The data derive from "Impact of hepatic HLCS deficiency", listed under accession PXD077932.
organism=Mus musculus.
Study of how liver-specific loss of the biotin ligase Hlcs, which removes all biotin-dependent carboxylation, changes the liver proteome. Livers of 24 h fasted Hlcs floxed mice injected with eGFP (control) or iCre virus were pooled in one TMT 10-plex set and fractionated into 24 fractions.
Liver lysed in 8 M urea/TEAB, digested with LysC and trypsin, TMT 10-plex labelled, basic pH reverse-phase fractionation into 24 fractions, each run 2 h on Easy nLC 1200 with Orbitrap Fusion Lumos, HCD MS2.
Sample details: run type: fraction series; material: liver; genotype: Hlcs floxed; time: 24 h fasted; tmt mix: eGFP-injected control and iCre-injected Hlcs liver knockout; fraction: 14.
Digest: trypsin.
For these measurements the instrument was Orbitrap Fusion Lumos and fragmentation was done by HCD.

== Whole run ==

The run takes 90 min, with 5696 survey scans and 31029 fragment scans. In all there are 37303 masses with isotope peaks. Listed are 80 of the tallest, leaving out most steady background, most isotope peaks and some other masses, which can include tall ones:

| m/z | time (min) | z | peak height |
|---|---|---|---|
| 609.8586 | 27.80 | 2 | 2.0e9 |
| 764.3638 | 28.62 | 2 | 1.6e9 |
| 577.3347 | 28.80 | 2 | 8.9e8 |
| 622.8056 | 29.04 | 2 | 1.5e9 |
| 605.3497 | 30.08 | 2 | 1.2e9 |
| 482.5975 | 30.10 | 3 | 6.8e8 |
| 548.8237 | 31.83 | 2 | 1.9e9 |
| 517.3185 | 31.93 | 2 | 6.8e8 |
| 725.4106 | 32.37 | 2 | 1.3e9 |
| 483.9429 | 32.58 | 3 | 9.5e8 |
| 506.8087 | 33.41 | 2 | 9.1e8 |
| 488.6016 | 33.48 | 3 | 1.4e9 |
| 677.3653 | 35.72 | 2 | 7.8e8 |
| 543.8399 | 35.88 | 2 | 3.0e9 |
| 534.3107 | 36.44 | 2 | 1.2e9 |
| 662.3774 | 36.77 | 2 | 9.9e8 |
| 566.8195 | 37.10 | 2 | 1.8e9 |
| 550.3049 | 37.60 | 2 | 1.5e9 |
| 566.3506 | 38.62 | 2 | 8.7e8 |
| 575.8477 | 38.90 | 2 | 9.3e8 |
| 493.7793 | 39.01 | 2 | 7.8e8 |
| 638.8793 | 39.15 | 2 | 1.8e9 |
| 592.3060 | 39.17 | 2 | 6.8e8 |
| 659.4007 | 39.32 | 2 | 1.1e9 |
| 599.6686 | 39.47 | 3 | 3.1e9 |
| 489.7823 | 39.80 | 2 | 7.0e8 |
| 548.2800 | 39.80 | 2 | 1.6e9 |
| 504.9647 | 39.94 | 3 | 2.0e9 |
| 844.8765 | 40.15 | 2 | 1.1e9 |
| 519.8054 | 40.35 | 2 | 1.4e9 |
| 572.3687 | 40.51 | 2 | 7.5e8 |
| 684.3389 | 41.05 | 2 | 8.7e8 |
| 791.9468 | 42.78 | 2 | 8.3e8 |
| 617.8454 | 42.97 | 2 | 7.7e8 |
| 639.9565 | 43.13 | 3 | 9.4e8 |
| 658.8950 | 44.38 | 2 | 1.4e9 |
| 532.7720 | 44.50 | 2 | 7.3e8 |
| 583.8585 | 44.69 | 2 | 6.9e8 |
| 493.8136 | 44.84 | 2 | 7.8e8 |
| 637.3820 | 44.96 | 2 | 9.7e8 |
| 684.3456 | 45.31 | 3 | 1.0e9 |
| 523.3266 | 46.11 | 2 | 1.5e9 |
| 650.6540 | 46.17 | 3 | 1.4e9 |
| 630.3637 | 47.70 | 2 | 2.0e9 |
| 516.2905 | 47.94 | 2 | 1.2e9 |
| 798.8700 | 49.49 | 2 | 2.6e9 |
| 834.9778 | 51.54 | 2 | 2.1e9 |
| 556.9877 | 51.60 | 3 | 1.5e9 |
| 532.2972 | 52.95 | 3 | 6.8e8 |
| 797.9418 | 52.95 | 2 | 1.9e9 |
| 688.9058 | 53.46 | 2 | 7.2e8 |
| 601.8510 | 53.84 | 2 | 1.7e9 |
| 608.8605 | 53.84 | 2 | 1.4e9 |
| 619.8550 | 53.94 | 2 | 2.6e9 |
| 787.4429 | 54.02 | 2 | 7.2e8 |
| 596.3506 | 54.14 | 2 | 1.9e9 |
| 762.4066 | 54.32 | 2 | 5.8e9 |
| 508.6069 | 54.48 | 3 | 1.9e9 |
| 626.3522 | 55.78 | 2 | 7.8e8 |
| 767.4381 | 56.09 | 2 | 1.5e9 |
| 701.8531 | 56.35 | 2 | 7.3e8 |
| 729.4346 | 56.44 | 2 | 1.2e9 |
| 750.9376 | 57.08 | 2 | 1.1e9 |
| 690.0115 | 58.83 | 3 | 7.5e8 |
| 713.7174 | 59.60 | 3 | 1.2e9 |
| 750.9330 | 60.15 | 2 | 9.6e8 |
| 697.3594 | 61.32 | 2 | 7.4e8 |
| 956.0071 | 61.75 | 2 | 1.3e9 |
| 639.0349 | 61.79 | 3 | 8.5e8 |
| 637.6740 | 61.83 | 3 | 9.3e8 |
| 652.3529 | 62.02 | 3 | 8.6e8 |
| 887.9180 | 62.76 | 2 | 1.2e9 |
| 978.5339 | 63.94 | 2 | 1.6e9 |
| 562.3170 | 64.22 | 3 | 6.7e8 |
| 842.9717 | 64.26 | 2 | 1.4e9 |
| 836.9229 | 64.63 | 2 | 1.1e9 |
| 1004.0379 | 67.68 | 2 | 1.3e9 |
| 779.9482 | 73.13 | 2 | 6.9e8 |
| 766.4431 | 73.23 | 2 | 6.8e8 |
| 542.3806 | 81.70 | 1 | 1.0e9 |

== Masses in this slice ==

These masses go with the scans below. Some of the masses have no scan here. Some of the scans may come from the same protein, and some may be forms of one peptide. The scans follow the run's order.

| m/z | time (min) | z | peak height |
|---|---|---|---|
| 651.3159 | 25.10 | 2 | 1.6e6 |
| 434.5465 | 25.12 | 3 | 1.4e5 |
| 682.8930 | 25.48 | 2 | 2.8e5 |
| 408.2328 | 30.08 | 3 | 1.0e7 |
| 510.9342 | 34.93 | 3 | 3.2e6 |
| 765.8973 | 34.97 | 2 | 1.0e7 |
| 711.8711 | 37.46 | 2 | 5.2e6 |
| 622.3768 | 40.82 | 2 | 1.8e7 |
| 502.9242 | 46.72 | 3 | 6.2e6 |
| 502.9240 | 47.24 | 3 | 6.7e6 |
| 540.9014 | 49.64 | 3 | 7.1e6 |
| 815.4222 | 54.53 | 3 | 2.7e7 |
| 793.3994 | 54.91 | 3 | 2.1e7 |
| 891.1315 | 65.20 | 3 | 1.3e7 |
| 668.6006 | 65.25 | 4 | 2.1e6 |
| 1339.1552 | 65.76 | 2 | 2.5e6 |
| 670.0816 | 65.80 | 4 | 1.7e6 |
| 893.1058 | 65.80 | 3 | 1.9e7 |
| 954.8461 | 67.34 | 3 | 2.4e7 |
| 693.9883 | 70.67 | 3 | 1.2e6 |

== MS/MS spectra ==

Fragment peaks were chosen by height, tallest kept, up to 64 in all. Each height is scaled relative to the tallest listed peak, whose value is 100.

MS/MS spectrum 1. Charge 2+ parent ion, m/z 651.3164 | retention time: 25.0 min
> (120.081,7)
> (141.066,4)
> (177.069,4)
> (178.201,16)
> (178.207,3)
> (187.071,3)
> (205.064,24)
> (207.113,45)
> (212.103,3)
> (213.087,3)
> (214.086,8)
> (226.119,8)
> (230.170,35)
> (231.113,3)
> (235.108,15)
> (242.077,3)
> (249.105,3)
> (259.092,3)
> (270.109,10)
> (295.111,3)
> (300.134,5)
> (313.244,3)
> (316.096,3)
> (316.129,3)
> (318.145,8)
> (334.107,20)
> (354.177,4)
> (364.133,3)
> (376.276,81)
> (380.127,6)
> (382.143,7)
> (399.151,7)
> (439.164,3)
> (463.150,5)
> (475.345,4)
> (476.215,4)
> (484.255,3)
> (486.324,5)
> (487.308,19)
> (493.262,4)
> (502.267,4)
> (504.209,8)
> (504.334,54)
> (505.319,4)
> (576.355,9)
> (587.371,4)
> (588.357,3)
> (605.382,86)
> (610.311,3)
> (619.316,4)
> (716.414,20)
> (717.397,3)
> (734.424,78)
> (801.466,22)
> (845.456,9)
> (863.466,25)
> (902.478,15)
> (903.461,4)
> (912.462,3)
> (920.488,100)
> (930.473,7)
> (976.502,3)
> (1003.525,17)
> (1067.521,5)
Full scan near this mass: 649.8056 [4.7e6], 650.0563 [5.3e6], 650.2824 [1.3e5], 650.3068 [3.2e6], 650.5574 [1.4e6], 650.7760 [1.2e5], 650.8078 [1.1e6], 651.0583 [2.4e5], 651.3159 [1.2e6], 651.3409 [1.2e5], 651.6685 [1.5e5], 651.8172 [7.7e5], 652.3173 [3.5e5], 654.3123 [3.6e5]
Peak annotations:
376.276: y1 +K[TMT6plex]
504.334: y2 +Q
605.382: y3 +T
734.424: y4 +E
863.466: y5 +E
920.488: y6 +G
1067.521: y7 +M[Oxidation]
235.108: b2 +SF
382.143: b3 +M[Oxidation]
439.164: b4 +G
486.324: y2-H2O
487.308: y2-NH3
587.371: y3-H2O
588.357: y3-NH3
716.414: y4-H2O
717.397: y4-NH3
845.456: y5-H2O
902.478: y6-H2O
903.461: y6-NH3
1003.525: y7-CH4SO
318.145: b3-CH4SO
364.133: b3-H2O
504.209: b5-CH4SO
207.113: a2
619.316: precursor-CH4SO(2+)
177.069: int. M[Oxidation]G-CO
187.071: int. GE
205.064: int. M[Oxidation]G
259.092: int. EE
295.111: int. FM[Oxidation]
316.096: int. M[Oxidation]GE-H2O
334.107: int. M[Oxidation]GE
463.150: int. M[Oxidation]GEE
120.081: imm(F)
230.170: intact tag
Peptide call: SFM[Oxidation]GEETQK[TMT6plex] (0.99)

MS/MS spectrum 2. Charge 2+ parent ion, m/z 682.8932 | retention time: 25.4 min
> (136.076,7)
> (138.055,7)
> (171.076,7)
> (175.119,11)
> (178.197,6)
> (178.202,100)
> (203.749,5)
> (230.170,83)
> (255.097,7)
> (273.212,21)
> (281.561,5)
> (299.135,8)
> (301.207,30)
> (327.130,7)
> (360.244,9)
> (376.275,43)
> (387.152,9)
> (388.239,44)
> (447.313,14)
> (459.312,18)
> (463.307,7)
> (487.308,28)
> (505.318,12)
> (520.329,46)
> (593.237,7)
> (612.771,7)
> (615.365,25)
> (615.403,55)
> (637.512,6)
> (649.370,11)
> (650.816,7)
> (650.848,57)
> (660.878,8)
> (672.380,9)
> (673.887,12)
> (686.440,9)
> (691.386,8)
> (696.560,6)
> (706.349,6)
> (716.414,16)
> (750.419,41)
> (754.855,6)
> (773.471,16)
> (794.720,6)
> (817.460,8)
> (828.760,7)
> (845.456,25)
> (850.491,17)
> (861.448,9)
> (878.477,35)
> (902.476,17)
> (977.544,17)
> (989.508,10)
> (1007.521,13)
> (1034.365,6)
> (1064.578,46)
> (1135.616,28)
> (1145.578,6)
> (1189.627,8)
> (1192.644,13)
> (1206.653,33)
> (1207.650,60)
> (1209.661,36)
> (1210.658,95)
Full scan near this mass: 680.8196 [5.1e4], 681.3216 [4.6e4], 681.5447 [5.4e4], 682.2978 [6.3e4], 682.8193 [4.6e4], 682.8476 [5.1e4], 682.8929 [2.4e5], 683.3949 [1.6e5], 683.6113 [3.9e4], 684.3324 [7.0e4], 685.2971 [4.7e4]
Peak annotations:
376.275: y1 +K[TMT6plex]
463.307: y2 +S
520.329: y3 +G
649.370: y4 +E
750.419: y5 +T
878.477: y6 +Q
977.544: y7 +V
1064.578: y8 +S
301.207: b1 +[TMT6plex]-A
388.239: b2 +S
487.308: b3 +V
615.365: b4 +Q
716.414: b5 +T
845.456: b6 +E
902.476: b7 +G
989.508: b8 +S
861.448: y6-NH3
273.212: a1
360.244: a2
459.312: a3
817.460: a6
673.887: precursor-H2O(2+)
230.170: intact tag
Peptide call: [TMT6plex]-ASVQTEGSK[TMT6plex] (0.99)

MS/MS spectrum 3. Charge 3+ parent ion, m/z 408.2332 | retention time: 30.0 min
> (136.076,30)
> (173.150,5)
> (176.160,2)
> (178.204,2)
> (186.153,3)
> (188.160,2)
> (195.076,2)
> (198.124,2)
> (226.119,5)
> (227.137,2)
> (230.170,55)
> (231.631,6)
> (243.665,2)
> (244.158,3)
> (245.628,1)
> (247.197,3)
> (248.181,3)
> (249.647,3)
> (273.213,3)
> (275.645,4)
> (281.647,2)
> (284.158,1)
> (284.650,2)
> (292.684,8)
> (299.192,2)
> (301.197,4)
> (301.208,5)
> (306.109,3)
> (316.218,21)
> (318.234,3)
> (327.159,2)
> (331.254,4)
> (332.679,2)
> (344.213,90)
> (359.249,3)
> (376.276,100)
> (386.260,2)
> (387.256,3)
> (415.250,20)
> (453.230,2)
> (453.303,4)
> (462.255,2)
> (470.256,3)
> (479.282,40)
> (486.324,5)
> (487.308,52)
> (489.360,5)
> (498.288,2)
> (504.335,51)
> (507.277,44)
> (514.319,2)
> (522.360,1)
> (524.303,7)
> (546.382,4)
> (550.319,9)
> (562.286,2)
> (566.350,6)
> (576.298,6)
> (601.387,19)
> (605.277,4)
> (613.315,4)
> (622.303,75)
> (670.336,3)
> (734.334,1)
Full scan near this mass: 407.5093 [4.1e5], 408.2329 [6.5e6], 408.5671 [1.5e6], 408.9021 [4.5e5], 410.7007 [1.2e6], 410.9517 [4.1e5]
Peak annotations:
376.276: y1 +K[TMT6plex]
489.360: y2 +L
546.382: y3 +G
301.208: b1 +[TMT6plex]-A
415.250: b2 +N
562.286: b3 +M[Oxidation]
734.334: b5 +DG
359.249: y1-NH3
453.230: y6-NH3(2+)
498.288: b3-CH4SO
613.315: b4-CH4SO
670.336: b5-CH4SO
273.213: a1
387.256: a2
230.170: intact tag
Peptide call: [TMT6plex]-ANM[Oxidation]DGLK[TMT6plex] (0.99)

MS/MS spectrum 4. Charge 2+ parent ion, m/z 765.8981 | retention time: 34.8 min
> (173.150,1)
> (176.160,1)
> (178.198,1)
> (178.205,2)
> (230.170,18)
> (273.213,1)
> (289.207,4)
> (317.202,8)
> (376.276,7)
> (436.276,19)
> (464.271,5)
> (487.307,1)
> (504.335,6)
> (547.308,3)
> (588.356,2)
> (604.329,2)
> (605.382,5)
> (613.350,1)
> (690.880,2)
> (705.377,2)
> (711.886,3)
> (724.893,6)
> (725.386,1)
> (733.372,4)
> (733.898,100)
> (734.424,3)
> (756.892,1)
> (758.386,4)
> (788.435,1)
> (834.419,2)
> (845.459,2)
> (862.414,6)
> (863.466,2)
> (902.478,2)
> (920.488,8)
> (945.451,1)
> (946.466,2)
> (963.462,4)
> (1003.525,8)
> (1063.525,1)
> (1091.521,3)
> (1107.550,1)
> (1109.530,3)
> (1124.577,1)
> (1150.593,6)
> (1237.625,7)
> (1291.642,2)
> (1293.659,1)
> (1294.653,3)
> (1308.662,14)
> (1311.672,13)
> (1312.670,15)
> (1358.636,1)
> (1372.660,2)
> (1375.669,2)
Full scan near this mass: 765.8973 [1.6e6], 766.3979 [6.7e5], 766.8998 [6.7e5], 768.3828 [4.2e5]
Against scan 1, the neutral mass is about 229.16 Da heavier. Recurring here: scan 1's y1, y2, y3, y4, y5 and y6. Moved by the same mass: that scan's b2 to 464.271.
Peak annotations:
376.276: y1 +K[TMT6plex]
504.335: y2 +Q
605.382: y3 +T
734.424: y4 +E
863.466: y5 +E
920.488: y6 +G
317.202: b1 +[TMT6plex]-S
464.271: b2 +F
487.307: y2-NH3
588.356: y3-NH3
845.459: y5-H2O
902.478: y6-H2O
1003.525: y7-CH4SO
1150.593: y8-CH4SO
547.308: b3-CH4SO
604.329: b4-CH4SO
733.372: b5-CH4SO
862.414: b6-CH4SO
963.462: b7-CH4SO
1091.521: b8-CH4SO
289.207: a1
436.276: a2
733.898: precursor-CH4SO(2+)
756.892: precursor-H2O(2+)
230.170: intact tag
Peptide call: [TMT6plex]-SFM[Oxidation]GEETQK[TMT6plex] (0.99)

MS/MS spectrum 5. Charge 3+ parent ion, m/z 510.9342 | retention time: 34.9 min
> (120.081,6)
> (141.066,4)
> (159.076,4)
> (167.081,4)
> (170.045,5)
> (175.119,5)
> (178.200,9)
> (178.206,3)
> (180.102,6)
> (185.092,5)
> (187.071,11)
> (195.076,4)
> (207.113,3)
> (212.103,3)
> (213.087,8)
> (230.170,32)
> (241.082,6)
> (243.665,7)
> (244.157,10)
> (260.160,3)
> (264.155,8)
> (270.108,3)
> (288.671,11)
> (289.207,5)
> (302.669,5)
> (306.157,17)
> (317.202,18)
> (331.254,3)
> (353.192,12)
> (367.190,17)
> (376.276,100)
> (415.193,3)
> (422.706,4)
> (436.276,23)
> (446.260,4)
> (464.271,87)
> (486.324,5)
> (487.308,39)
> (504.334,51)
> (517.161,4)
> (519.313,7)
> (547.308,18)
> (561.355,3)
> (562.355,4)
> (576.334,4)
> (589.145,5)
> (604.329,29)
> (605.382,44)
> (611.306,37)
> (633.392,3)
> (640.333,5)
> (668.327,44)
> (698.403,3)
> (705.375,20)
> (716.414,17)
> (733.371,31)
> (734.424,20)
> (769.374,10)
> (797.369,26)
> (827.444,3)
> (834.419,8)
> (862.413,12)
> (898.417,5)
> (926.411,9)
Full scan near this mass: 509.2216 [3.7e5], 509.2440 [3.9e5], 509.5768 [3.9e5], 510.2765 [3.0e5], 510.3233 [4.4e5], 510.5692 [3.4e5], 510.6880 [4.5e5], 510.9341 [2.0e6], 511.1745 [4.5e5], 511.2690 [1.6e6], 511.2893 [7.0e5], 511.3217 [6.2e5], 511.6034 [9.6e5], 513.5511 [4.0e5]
The same neutral mass as scan 4, at another charge and at about the same time. Shared peaks include scan 4's b1, b2, y1, y2, y3 and y4.
Peak annotations:
376.276: y1 +K[TMT6plex]
504.334: y2 +Q
605.382: y3 +T
734.424: y4 +E
317.202: b1 +[TMT6plex]-S
464.271: b2 +F
611.306: b3 +M[Oxidation]
668.327: b4 +G
797.369: b5 +E
926.411: b6 +E
486.324: y2-H2O
487.308: y2-NH3
244.157: y2-NH3(2+)
716.414: y4-H2O
446.260: b2-H2O
547.308: b3-CH4SO
604.329: b4-CH4SO
733.371: b5-CH4SO
862.413: b6-CH4SO
289.207: a1
436.276: a2
640.333: a4
769.374: a5
898.417: a6
159.076: int. GE-CO
187.071: int. GE
120.081: imm(F)
230.170: intact tag
Peptide call: [TMT6plex]-SFM[Oxidation]GEETQK[TMT6plex] (0.99)

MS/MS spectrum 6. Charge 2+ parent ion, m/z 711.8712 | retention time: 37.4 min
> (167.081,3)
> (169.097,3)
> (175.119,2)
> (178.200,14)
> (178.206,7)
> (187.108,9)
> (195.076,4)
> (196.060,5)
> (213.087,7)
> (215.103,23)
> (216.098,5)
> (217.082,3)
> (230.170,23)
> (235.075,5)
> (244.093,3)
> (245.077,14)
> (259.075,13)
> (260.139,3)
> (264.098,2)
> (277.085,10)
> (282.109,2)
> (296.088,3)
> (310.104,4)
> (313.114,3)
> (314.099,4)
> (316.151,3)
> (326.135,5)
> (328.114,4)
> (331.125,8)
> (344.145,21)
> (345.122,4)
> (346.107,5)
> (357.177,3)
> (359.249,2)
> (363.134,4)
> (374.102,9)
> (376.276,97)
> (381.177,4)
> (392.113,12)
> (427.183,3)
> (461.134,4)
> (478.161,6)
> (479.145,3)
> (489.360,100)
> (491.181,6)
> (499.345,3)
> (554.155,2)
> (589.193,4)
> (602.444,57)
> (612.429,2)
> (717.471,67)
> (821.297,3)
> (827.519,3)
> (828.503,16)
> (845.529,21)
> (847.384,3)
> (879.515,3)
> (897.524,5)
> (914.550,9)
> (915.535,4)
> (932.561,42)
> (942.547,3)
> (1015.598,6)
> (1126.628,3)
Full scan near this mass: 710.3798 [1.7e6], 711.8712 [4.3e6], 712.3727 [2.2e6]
Peak annotations:
376.276: y1 +K[TMT6plex]
489.360: y2 +I
602.444: y3 +I
717.471: y4 +D
845.529: y5 +Q
932.561: y6 +S
215.103: b2 +VD
344.145: b3 +E
491.181: b4 +M[Oxidation]
821.297: b7 +SQD
359.249: y1-NH3
827.519: y5-H2O
828.503: y5-NH3
914.550: y6-H2O
915.535: y6-NH3
1015.598: y7-CH4SO
326.135: b3-H2O
427.183: b4-CH4SO
187.108: a2
316.151: a3
216.098: int. SQ
217.082: int. DE-CO
235.075: int. M[Oxidation]S
244.093: int. QD
245.077: int. DE
259.075: int. EM[Oxidation]-H2O
277.085: int. EM[Oxidation]
313.114: int. SQD-H2O
331.125: int. SQD
345.122: int. M[Oxidation]SQ-H2O
357.177: int. QDI
363.134: int. M[Oxidation]SQ
374.102: int. DEM[Oxidation]-H2O
392.113: int. DEM[Oxidation]
478.161: int. M[Oxidation]SQD
479.145: int. DEM[Oxidation]S
230.170: intact tag
Peptide call: VDEM[Oxidation]SQDIIK[TMT6plex] (0.99)

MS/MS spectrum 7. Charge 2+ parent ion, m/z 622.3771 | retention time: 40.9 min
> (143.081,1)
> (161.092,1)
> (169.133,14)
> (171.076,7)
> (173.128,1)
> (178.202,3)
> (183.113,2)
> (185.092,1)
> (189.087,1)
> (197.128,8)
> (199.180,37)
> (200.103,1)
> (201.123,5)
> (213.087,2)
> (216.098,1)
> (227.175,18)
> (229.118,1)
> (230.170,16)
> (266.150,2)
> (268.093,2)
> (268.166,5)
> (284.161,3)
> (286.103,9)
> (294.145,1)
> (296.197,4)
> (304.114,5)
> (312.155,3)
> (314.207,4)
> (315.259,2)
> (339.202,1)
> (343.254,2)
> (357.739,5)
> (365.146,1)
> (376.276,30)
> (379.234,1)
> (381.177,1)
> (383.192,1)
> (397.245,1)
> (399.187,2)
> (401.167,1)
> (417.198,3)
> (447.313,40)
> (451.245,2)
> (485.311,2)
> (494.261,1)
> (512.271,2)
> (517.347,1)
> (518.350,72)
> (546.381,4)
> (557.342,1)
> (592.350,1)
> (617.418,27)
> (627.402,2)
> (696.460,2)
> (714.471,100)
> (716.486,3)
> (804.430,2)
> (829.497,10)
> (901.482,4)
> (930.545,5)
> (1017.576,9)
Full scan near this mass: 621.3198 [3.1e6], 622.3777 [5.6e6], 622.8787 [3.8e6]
Peak annotations:
376.276: y1 +K[TMT6plex]
447.313: y2 +A
518.350: y3 +A
617.418: y4 +V
714.471: y5 +P
357.739: y5(2+)
829.497: y6 +D
930.545: y7 +T
1017.576: y8 +S
227.175: b2 +LL
314.207: b3 +S
296.197: b3-H2O
397.245: b4-H2O
512.271: b5-H2O
199.180: a2
143.081: int. AA
161.092: int. ST-CO
169.133: int. PV-CO
171.076: int. ST-H2O
173.128: int. LS-CO
183.113: int. LS-H2O
185.092: int. DP-CO
189.087: int. ST
197.128: int. PV
201.123: int. LS
213.087: int. DP
268.166: int. PVA
286.103: int. STD-H2O
304.114: int. STD
312.155: int. DPV
339.202: int. PVAA
383.192: int. DPVA
401.167: int. STDP
417.198: int. LSTD
230.170: intact tag
Peptide call: LLSTDPVAAK[TMT6plex] (0.99)

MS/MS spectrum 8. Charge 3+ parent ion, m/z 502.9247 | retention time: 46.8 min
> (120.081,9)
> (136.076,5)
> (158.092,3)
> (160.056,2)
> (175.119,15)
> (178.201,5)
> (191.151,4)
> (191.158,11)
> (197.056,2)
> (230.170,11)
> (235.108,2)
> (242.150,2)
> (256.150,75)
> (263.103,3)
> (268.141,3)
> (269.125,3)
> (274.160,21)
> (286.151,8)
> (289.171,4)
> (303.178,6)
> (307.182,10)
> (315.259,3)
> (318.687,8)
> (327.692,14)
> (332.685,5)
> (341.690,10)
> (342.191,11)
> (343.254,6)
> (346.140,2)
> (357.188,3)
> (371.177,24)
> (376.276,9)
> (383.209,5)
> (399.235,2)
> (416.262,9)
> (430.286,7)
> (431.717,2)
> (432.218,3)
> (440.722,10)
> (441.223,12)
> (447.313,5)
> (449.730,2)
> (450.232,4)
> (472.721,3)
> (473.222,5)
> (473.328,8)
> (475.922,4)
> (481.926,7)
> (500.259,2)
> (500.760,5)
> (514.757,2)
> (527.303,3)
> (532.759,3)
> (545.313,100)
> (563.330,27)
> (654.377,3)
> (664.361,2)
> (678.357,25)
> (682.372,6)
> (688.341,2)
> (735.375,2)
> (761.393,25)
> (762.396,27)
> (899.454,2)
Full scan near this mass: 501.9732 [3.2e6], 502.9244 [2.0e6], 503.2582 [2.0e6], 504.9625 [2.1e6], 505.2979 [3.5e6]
Peak annotations:
175.119: y1 +R
303.178: y2 +Q
416.262: y3 +L
563.330: y4 +F
678.357: y5 +D
343.254: b1 +[TMT6plex]-L
430.286: b2 +S
545.313: b3 +D
682.372: b4 +H
341.690: b4(2+)
472.721: b6(2+) +M[Oxidation]D
158.092: y1-NH3
286.151: y2-NH3
399.235: y3-NH3
761.393: y6-CH4SO
527.303: b3-H2O
664.361: b4-H2O
332.685: b4-H2O(2+)
315.259: a1
654.377: a4
235.108: int. DF-CO
242.150: int. LQ
263.103: int. DF
120.081: imm(F)
230.170: intact tag
Peptide call: [TMT6plex]-LSDHM[Oxidation]DFLQR (0.99)

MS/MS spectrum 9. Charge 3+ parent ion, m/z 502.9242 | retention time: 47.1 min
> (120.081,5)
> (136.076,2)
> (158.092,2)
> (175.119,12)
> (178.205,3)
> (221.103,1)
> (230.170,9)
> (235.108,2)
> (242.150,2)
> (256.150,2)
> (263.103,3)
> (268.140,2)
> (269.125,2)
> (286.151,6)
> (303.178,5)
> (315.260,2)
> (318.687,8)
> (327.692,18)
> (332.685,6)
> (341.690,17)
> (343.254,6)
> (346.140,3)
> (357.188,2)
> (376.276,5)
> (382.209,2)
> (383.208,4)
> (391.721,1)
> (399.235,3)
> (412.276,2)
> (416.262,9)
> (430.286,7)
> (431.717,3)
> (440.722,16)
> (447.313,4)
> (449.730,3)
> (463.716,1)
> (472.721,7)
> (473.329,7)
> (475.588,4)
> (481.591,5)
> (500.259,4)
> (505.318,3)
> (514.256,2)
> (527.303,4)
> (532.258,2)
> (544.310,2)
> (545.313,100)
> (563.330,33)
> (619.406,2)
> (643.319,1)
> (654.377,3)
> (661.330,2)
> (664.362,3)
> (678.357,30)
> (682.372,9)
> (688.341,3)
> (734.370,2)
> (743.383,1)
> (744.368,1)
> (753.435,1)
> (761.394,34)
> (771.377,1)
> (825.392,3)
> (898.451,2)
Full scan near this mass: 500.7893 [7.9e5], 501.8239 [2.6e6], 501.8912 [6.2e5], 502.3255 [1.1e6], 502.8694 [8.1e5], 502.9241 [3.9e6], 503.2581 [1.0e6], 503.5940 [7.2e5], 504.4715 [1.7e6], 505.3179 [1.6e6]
The same precursor as scan 8 and at about the same time. Recurring here: scan 8's b4, b4(2+), b6(2+), y1, y2, y3, y4 and y5.
Peak annotations:
175.119: y1 +R
303.178: y2 +Q
416.262: y3 +L
563.330: y4 +F
678.357: y5 +D
825.392: y6 +M[Oxidation]
343.254: b1 +[TMT6plex]-L
430.286: b2 +S
545.313: b3 +D
682.372: b4 +H
341.690: b4(2+)
472.721: b6(2+) +M[Oxidation]D
158.092: y1-NH3
286.151: y2-NH3
399.235: y3-NH3
661.330: y5-NH3
761.394: y6-CH4SO
898.451: y7-CH4SO
412.276: b2-H2O
527.303: b3-H2O
664.362: b4-H2O
332.685: b4-H2O(2+)
463.716: b6-H2O(2+)
315.260: a1
654.377: a4
481.591: precursor-CH4SO(3+)
235.108: int. DF-CO
242.150: int. LQ
263.103: int. DF
120.081: imm(F)
230.170: intact tag
Peptide call: [TMT6plex]-LSDHM[Oxidation]DFLQR (0.99)

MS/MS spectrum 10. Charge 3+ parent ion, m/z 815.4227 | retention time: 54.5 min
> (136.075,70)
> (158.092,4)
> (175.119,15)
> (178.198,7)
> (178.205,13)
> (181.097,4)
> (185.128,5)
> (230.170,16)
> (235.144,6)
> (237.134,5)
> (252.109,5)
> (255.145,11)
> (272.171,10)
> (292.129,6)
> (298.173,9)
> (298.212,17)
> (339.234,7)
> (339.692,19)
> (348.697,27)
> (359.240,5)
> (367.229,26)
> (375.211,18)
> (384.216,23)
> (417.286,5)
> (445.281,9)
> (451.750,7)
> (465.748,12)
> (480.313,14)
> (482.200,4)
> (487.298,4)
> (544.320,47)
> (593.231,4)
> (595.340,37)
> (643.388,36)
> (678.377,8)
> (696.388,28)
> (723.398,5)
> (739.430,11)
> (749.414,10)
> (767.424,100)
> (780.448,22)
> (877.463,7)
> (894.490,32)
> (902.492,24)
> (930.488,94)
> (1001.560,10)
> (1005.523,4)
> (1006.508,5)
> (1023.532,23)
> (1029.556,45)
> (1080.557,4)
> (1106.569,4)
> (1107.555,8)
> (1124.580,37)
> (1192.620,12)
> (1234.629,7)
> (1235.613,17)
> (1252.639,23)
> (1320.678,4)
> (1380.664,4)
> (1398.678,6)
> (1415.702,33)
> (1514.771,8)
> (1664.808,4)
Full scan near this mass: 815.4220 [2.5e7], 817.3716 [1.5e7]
Peak annotations:
175.119: y1 +R
359.240: y3 +AI
487.298: y4 +Q
544.320: y5 +G
643.388: y6 +V
780.448: y7 +H
894.490: y8 +N
1023.532: y9 +E
1124.580: y10 +T
1252.639: y11 +Q
1415.702: y12 +Y
1514.771: y13 +V
367.229: b1 +[TMT6plex]-H
480.313: b2 +I
595.340: b3 +D
298.173: b3(2+)
696.388: b4 +T
348.697: b4(2+)
767.424: b5 +A
384.216: b5(2+)
930.488: b6 +Y
465.748: b6(2+)
1029.556: b7 +V
1192.620: b8 +Y
1320.678: b9 +Q
1664.808: b12 +TEN
158.092: y1-NH3
877.463: y8-NH3
1005.523: y9-H2O
1006.508: y9-NH3
1106.569: y10-H2O
1107.555: y10-NH3
1234.629: y11-H2O
1235.613: y11-NH3
1398.678: y12-NH3
678.377: b4-H2O
339.692: b4-H2O(2+)
749.414: b5-H2O
375.211: b5-H2O(2+)
339.234: a1
739.430: a5
902.492: a6
1001.560: a7
185.128: int. AI
237.134: int. HV
252.109: int. NH
292.129: int. YQ
482.200: int. TENH
136.075: imm(Y)
230.170: intact tag
Peptide call: [TMT6plex]-HIDTAYVYQTENHVGQAIR (0.99)

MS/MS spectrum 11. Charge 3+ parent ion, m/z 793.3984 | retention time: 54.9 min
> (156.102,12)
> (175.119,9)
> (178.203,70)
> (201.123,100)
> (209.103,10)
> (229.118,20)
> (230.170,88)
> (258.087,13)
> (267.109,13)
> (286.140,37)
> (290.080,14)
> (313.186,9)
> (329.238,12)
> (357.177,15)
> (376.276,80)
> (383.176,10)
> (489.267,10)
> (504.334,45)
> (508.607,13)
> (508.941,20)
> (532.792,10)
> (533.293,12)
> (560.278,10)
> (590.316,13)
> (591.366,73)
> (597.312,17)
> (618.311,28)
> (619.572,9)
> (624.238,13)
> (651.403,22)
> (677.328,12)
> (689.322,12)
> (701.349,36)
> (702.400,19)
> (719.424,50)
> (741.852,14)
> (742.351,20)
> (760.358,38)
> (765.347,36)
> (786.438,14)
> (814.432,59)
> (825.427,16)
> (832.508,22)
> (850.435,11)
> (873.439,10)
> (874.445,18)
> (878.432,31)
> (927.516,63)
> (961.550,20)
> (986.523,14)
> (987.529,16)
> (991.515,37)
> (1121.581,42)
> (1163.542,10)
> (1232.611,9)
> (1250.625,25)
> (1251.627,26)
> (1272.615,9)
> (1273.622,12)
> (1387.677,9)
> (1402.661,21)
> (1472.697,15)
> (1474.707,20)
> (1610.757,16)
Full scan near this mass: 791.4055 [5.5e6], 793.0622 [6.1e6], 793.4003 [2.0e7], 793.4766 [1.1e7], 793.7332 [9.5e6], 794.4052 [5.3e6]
Peak annotations:
376.276: y1 +K[TMT6plex]
504.334: y2 +Q
591.366: y3 +S
719.424: y4 +Q
832.508: y5 +L
961.550: y6 +E
1121.581: y7 +C[Carbamidomethyl]
1250.625: y8 +E
1387.677: y9 +H
329.238: b1 +[TMT6plex]-V
489.267: b2 +C[Carbamidomethyl]
618.311: b3 +E
765.347: b4 +M[Oxidation]
878.432: b5 +L
991.515: b6 +L
702.400: y4-NH3
1232.611: y8-H2O
701.349: b4-CH4SO
814.432: b5-CH4SO
927.516: b6-CH4SO
590.316: a3
850.435: a5
230.170: intact tag
1251.627: y8 iso1
Peptide call: [TMT6plex]-VC[Carbamidomethyl]EM[Oxidation]LLHEC[Carbamidomethyl]ELQSQK[TMT6plex] (0.99)

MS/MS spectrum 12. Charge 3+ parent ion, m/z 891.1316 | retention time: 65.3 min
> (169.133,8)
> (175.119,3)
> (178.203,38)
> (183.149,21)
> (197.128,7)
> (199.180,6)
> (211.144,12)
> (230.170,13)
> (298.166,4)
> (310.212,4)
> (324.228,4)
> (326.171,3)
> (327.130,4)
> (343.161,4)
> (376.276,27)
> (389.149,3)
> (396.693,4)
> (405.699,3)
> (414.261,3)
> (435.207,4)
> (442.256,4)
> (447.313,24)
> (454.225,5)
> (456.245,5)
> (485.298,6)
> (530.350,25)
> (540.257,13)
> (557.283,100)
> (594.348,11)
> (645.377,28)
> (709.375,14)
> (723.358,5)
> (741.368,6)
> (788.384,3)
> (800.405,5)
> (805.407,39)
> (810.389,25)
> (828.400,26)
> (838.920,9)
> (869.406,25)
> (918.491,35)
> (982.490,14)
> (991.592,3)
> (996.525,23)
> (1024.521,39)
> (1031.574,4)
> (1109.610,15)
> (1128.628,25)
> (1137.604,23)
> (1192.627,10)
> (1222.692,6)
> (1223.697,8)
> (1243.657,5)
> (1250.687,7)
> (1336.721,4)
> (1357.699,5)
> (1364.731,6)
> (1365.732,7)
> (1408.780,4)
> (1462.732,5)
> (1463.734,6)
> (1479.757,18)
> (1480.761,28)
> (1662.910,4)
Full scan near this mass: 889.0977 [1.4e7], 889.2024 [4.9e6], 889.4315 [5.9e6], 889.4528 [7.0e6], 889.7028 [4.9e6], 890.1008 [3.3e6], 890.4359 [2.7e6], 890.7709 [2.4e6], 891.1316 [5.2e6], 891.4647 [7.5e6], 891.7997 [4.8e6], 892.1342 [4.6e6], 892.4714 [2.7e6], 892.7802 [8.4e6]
Peak annotations:
376.276: y1 +K[TMT6plex]
447.313: y2 +A
594.348: y3 +M[Oxidation]
709.375: y4 +D
869.406: y5 +C[Carbamidomethyl]
435.207: y5(2+)
982.490: y6 +L
1192.627: y8 +PI
442.256: b3 +RWV
557.283: b4 +D
741.368: b6 +PS
828.400: b7 +S
1024.521: b9 +PV
1137.604: b10 +L
1250.687: b11 +L
1364.731: b12 +N
1479.757: b13 +D
530.350: y3-CH4SO
645.377: y4-CH4SO
805.407: y5-CH4SO
918.491: y6-CH4SO
1031.574: y7-CH4SO
1128.628: y8-CH4SO
1243.657: y9-CH4SO
1357.699: y10-CH4SO
540.257: b4-NH3
723.358: b6-H2O
810.389: b7-H2O
405.699: b7-H2O(2+)
454.225: b8-H2O(2+)
1462.732: b13-NH3
414.261: a3
800.405: a7
996.525: a9
1109.610: a10
1222.692: a11
169.133: int. PV-CO
183.149: int. PI-CO
197.128: int. PV
211.144: int. PI
310.212: int. PVL
324.228: int. PIL
326.171: int. DPI
327.130: int. NDP
343.161: int. LND
389.149: int. LC[Carbamidomethyl]D
456.245: int. LLND
230.170: intact tag
1223.697: a11 iso1
1365.732: b12 iso1
1463.734: b13-NH3 iso1
1480.761: b13 iso1
Peptide call: RWVDPSSPVLLNDPILC[Carbamidomethyl]DM[Oxidation]AK[TMT6plex] (0.99)

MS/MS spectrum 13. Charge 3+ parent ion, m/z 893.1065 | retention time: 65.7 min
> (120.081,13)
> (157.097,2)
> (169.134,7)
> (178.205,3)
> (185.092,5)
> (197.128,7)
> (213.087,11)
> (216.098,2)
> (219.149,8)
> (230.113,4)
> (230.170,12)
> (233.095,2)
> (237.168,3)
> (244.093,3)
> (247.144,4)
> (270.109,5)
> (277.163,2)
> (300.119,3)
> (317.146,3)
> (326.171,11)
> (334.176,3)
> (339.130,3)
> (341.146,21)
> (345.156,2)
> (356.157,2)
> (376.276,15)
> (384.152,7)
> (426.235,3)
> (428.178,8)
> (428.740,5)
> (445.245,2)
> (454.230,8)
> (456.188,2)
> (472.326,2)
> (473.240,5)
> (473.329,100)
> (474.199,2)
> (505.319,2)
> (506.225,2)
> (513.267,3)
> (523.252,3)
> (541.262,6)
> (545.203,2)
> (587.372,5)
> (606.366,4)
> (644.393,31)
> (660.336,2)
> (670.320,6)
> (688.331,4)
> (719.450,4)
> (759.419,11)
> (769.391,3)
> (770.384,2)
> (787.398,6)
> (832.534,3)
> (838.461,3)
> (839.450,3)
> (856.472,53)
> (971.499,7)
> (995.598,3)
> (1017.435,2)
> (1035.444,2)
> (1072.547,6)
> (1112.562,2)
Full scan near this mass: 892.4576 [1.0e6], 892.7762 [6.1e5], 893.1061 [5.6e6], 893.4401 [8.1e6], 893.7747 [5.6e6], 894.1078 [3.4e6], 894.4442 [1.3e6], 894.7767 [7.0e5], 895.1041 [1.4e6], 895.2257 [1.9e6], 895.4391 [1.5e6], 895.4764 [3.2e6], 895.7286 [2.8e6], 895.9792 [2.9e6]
Peak annotations:
376.276: y1 +K[TMT6plex]
473.329: y2 +P
237.168: y2(2+)
587.372: y3 +N
644.393: y4 +G
759.419: y5 +D
856.472: y6 +P
428.740: y6(2+)
971.499: y7 +D
1072.547: y8 +T
247.144: b2 +FV
334.176: b3 +S
787.398: b7
1112.562: b10 +PVE
838.461: y6-H2O
839.450: y6-NH3
769.391: b7-H2O
219.149: a2
157.097: int. SP-CO
169.134: int. PV-CO
185.092: int. SP
197.128: int. PV
213.087: int. PD
216.098: int. GGT
233.095: int. TM
244.093: int. DQ
270.109: int. PDG
300.119: int. SPD
326.171: int. PVE
341.146: int. PDQ
384.152: int. PDGN
428.178: int. SPDQ
454.230: int. PDQL
473.240: int. PVEF
120.081: imm(F)
230.170: intact tag
Peptide call: FVSPDQLPVEFGGTMTDPDGNPK[TMT6plex] (0.99)

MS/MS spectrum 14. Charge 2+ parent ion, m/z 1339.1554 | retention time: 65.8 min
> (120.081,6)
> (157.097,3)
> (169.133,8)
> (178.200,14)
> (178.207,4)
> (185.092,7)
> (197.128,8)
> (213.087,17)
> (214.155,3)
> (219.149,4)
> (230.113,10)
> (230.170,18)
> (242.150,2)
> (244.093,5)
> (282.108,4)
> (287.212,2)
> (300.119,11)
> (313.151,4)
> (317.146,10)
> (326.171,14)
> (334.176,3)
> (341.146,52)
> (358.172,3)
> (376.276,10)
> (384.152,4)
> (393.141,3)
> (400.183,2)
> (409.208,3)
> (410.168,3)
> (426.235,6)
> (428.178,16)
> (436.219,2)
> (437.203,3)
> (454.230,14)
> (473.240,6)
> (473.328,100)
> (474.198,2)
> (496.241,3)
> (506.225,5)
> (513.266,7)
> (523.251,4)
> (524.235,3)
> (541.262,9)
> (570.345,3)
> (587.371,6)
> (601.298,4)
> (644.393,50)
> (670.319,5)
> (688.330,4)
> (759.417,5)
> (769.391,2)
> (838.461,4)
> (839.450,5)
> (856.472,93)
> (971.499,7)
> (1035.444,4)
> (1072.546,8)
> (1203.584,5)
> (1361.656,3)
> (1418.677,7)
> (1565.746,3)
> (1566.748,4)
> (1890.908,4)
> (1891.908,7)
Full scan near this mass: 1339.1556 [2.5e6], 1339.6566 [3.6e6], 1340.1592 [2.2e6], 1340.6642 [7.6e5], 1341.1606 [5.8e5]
The same neutral mass as scan 13, in a different charge state and at about the same time. Shared peaks include scan 13's y1, y2, y3, y4, y5, y6, y7 and y8.
Peak annotations:
376.276: y1 +K[TMT6plex]
473.328: y2 +P
587.371: y3 +N
644.393: y4 +G
759.417: y5 +D
856.472: y6 +P
971.499: y7 +D
1072.546: y8 +T
1203.584: y9 +M
1361.656: y11 +GT
1418.677: y12 +G
1565.746: y13 +F
1890.908: y16 +PVE
334.176: b3 +FVS
570.345: y3-NH3
838.461: y6-H2O
839.450: y6-NH3
769.391: b7-H2O
219.149: a2
157.097: int. SP-CO
169.133: int. PV-CO
185.092: int. SP
197.128: int. PV
213.087: int. PD
214.155: int. QL-CO
242.150: int. QL
244.093: int. DQ
282.108: int. SPD-H2O
300.119: int. SPD
326.171: int. PVE
341.146: int. PDQ
384.152: int. PDGN
428.178: int. SPDQ
454.230: int. PDQL
473.240: int. PVEF
120.081: imm(F)
230.170: intact tag
1566.748: y13 iso1
1891.908: y16 iso1
Peptide call: FVSPDQLPVEFGGTMTDPDGNPK[TMT6plex] (0.99)

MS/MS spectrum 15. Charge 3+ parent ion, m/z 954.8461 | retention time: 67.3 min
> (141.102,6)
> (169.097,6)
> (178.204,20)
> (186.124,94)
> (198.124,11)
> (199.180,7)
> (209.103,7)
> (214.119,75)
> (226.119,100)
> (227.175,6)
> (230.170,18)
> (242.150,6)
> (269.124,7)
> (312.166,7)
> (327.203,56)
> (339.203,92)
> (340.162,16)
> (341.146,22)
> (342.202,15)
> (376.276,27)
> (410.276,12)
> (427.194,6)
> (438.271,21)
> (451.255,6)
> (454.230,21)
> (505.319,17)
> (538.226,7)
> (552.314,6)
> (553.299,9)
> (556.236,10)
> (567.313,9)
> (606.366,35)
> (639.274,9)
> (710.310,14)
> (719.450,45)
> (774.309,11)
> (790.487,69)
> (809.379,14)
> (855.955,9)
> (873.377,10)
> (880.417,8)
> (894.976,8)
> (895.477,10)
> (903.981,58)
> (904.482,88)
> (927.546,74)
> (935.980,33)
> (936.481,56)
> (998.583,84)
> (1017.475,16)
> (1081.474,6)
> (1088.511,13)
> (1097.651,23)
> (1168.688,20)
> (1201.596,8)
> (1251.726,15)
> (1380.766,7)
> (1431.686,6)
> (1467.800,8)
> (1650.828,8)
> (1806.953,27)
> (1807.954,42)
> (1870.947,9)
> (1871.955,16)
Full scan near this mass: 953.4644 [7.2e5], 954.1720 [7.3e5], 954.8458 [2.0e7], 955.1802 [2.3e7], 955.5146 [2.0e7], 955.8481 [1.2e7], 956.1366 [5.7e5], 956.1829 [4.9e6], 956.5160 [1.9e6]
Peak annotations:
376.276: y1 +K[TMT6plex]
505.319: y2 +E
606.366: y3 +T
719.450: y4 +L
790.487: y5 +A
927.546: y6 +H
998.583: y7 +A
1097.651: y8 +V
1168.688: y9 +A
1870.947: y17
935.980: y17(2+)
214.119: b2 +NV
327.203: b3 +L
1251.726: y10-CH4SO
1380.766: y11-CH4SO
1467.800: y12-CH4SO
1806.953: y17-CH4SO
903.981: y17-CH4SO(2+)
186.124: a2
198.124: int. PQ-CO
199.180: int. LL-CO
209.103: int. AH
226.119: int. PQ
227.175: int. LL
242.150: int. QL
269.124: int. PGGG
339.203: int. PQL
340.162: int. PGGGA
341.146: int. DPQ
342.202: int. LLD
427.194: int. PGGGAS
438.271: int. PQLV
454.230: int. LDPQ
230.170: intact tag
904.482: y17-CH4SO(2+) iso1
936.481: y17(2+) iso1
1807.954: y17-CH4SO iso1
1871.955: y17 iso1
Peptide call: NVLLDPQLVPGGGASEM[Oxidation]AVAHALTEK[TMT6plex] (0.65); alternatively NVLLDPQLVP[Oxidation]GGGASEMAVAHALTEK[TMT6plex] (0.25)

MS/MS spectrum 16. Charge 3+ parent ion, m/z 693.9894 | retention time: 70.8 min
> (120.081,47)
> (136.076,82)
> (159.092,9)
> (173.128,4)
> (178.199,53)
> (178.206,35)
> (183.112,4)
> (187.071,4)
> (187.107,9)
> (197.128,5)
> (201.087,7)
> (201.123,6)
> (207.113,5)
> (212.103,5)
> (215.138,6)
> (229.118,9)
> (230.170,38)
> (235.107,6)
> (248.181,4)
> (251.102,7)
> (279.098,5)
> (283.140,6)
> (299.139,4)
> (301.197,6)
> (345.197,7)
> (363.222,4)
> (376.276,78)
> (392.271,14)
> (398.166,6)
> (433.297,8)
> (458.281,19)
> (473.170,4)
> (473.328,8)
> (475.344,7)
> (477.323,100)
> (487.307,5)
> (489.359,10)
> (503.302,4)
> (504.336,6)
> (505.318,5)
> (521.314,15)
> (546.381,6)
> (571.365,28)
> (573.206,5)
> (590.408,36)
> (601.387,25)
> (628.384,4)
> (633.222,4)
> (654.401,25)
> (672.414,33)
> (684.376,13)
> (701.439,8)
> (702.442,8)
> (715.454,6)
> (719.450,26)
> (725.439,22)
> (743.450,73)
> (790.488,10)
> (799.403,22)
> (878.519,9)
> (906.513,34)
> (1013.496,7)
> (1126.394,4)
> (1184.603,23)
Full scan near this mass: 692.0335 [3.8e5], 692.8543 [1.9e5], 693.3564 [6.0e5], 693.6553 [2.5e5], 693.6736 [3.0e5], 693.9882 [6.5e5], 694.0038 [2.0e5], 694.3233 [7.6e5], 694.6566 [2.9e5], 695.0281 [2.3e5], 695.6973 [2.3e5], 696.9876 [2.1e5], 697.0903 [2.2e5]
Peak annotations: -
Peptide call: no reliable match

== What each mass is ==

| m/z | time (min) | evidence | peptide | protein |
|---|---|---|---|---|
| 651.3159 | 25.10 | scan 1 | SFM[Oxidation]GEETQK[TMT6plex] | Sec14l4 |
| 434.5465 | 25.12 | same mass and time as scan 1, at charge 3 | SFM[Oxidation]GEETQK[TMT6plex] | Sec14l4 |
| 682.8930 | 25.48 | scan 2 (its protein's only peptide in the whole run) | [TMT6plex]-ASVQTEGSK[TMT6plex] | Parp3 (rests on one peptide) |
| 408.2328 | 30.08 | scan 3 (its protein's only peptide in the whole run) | [TMT6plex]-ANM[Oxidation]DGLK[TMT6plex] | Srp14 (rests on one peptide) |
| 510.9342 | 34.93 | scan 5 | [TMT6plex]-SFM[Oxidation]GEETQK[TMT6plex] | Sec14l4 |
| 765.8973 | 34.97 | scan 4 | [TMT6plex]-SFM[Oxidation]GEETQK[TMT6plex] | Sec14l4 |
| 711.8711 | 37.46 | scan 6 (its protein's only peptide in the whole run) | VDEM[Oxidation]SQDIIK[TMT6plex] | Eif3h (rests on one peptide) |
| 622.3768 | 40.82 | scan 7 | LLSTDPVAAK[TMT6plex] | Ap1b1 |
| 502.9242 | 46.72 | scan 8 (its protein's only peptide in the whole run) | [TMT6plex]-LSDHM[Oxidation]DFLQR | Ugt1a2 (rests on one peptide) |
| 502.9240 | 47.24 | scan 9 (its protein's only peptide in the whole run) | [TMT6plex]-LSDHM[Oxidation]DFLQR | Ugt1a2 (rests on one peptide) |
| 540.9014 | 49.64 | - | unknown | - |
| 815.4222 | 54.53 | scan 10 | [TMT6plex]-HIDTAYVYQTENHVGQAIR | Akr1c19 |
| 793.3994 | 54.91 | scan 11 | [TMT6plex]-VC[Carbamidomethyl]EM[Oxidation]LLHEC[Carbamidomethyl]ELQSQK[TMT6plex] | Sec14l4 |
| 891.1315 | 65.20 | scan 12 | RWVDPSSPVLLNDPILC[Carbamidomethyl]DM[Oxidation]AK[TMT6plex] | Akr1c19 |
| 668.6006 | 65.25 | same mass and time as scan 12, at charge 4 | RWVDPSSPVLLNDPILC[Carbamidomethyl]DM[Oxidation]AK[TMT6plex] | Akr1c19 |
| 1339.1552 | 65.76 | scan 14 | FVSPDQLPVEFGGTMTDPDGNPK[TMT6plex] | Sec14l4 |
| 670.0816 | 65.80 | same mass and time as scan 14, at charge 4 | FVSPDQLPVEFGGTMTDPDGNPK[TMT6plex] | Sec14l4 |
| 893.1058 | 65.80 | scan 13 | FVSPDQLPVEFGGTMTDPDGNPK[TMT6plex] | Sec14l4 |
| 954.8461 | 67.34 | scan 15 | NVLLDPQLVPGGGASEM[Oxidation]AVAHALTEK[TMT6plex] (site uncertain) | Cct3 |
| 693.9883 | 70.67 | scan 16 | unknown | - |

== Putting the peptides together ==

- Scans 1, 4, 5, 11, 13 and 14: 3 peptides of SEC14-like protein 4 (Sec14l4, Q8R0F9). These scans cover residues 127-141, 207-215 and 231-253 of its 403 residues.
- Scans 10 and 12: 2 peptides of Aldo-keto reductase family 1, member C19 (Akr1c19, G3X9Y6). These scans cover residues 48-66 and 226-246 of its 323 residues.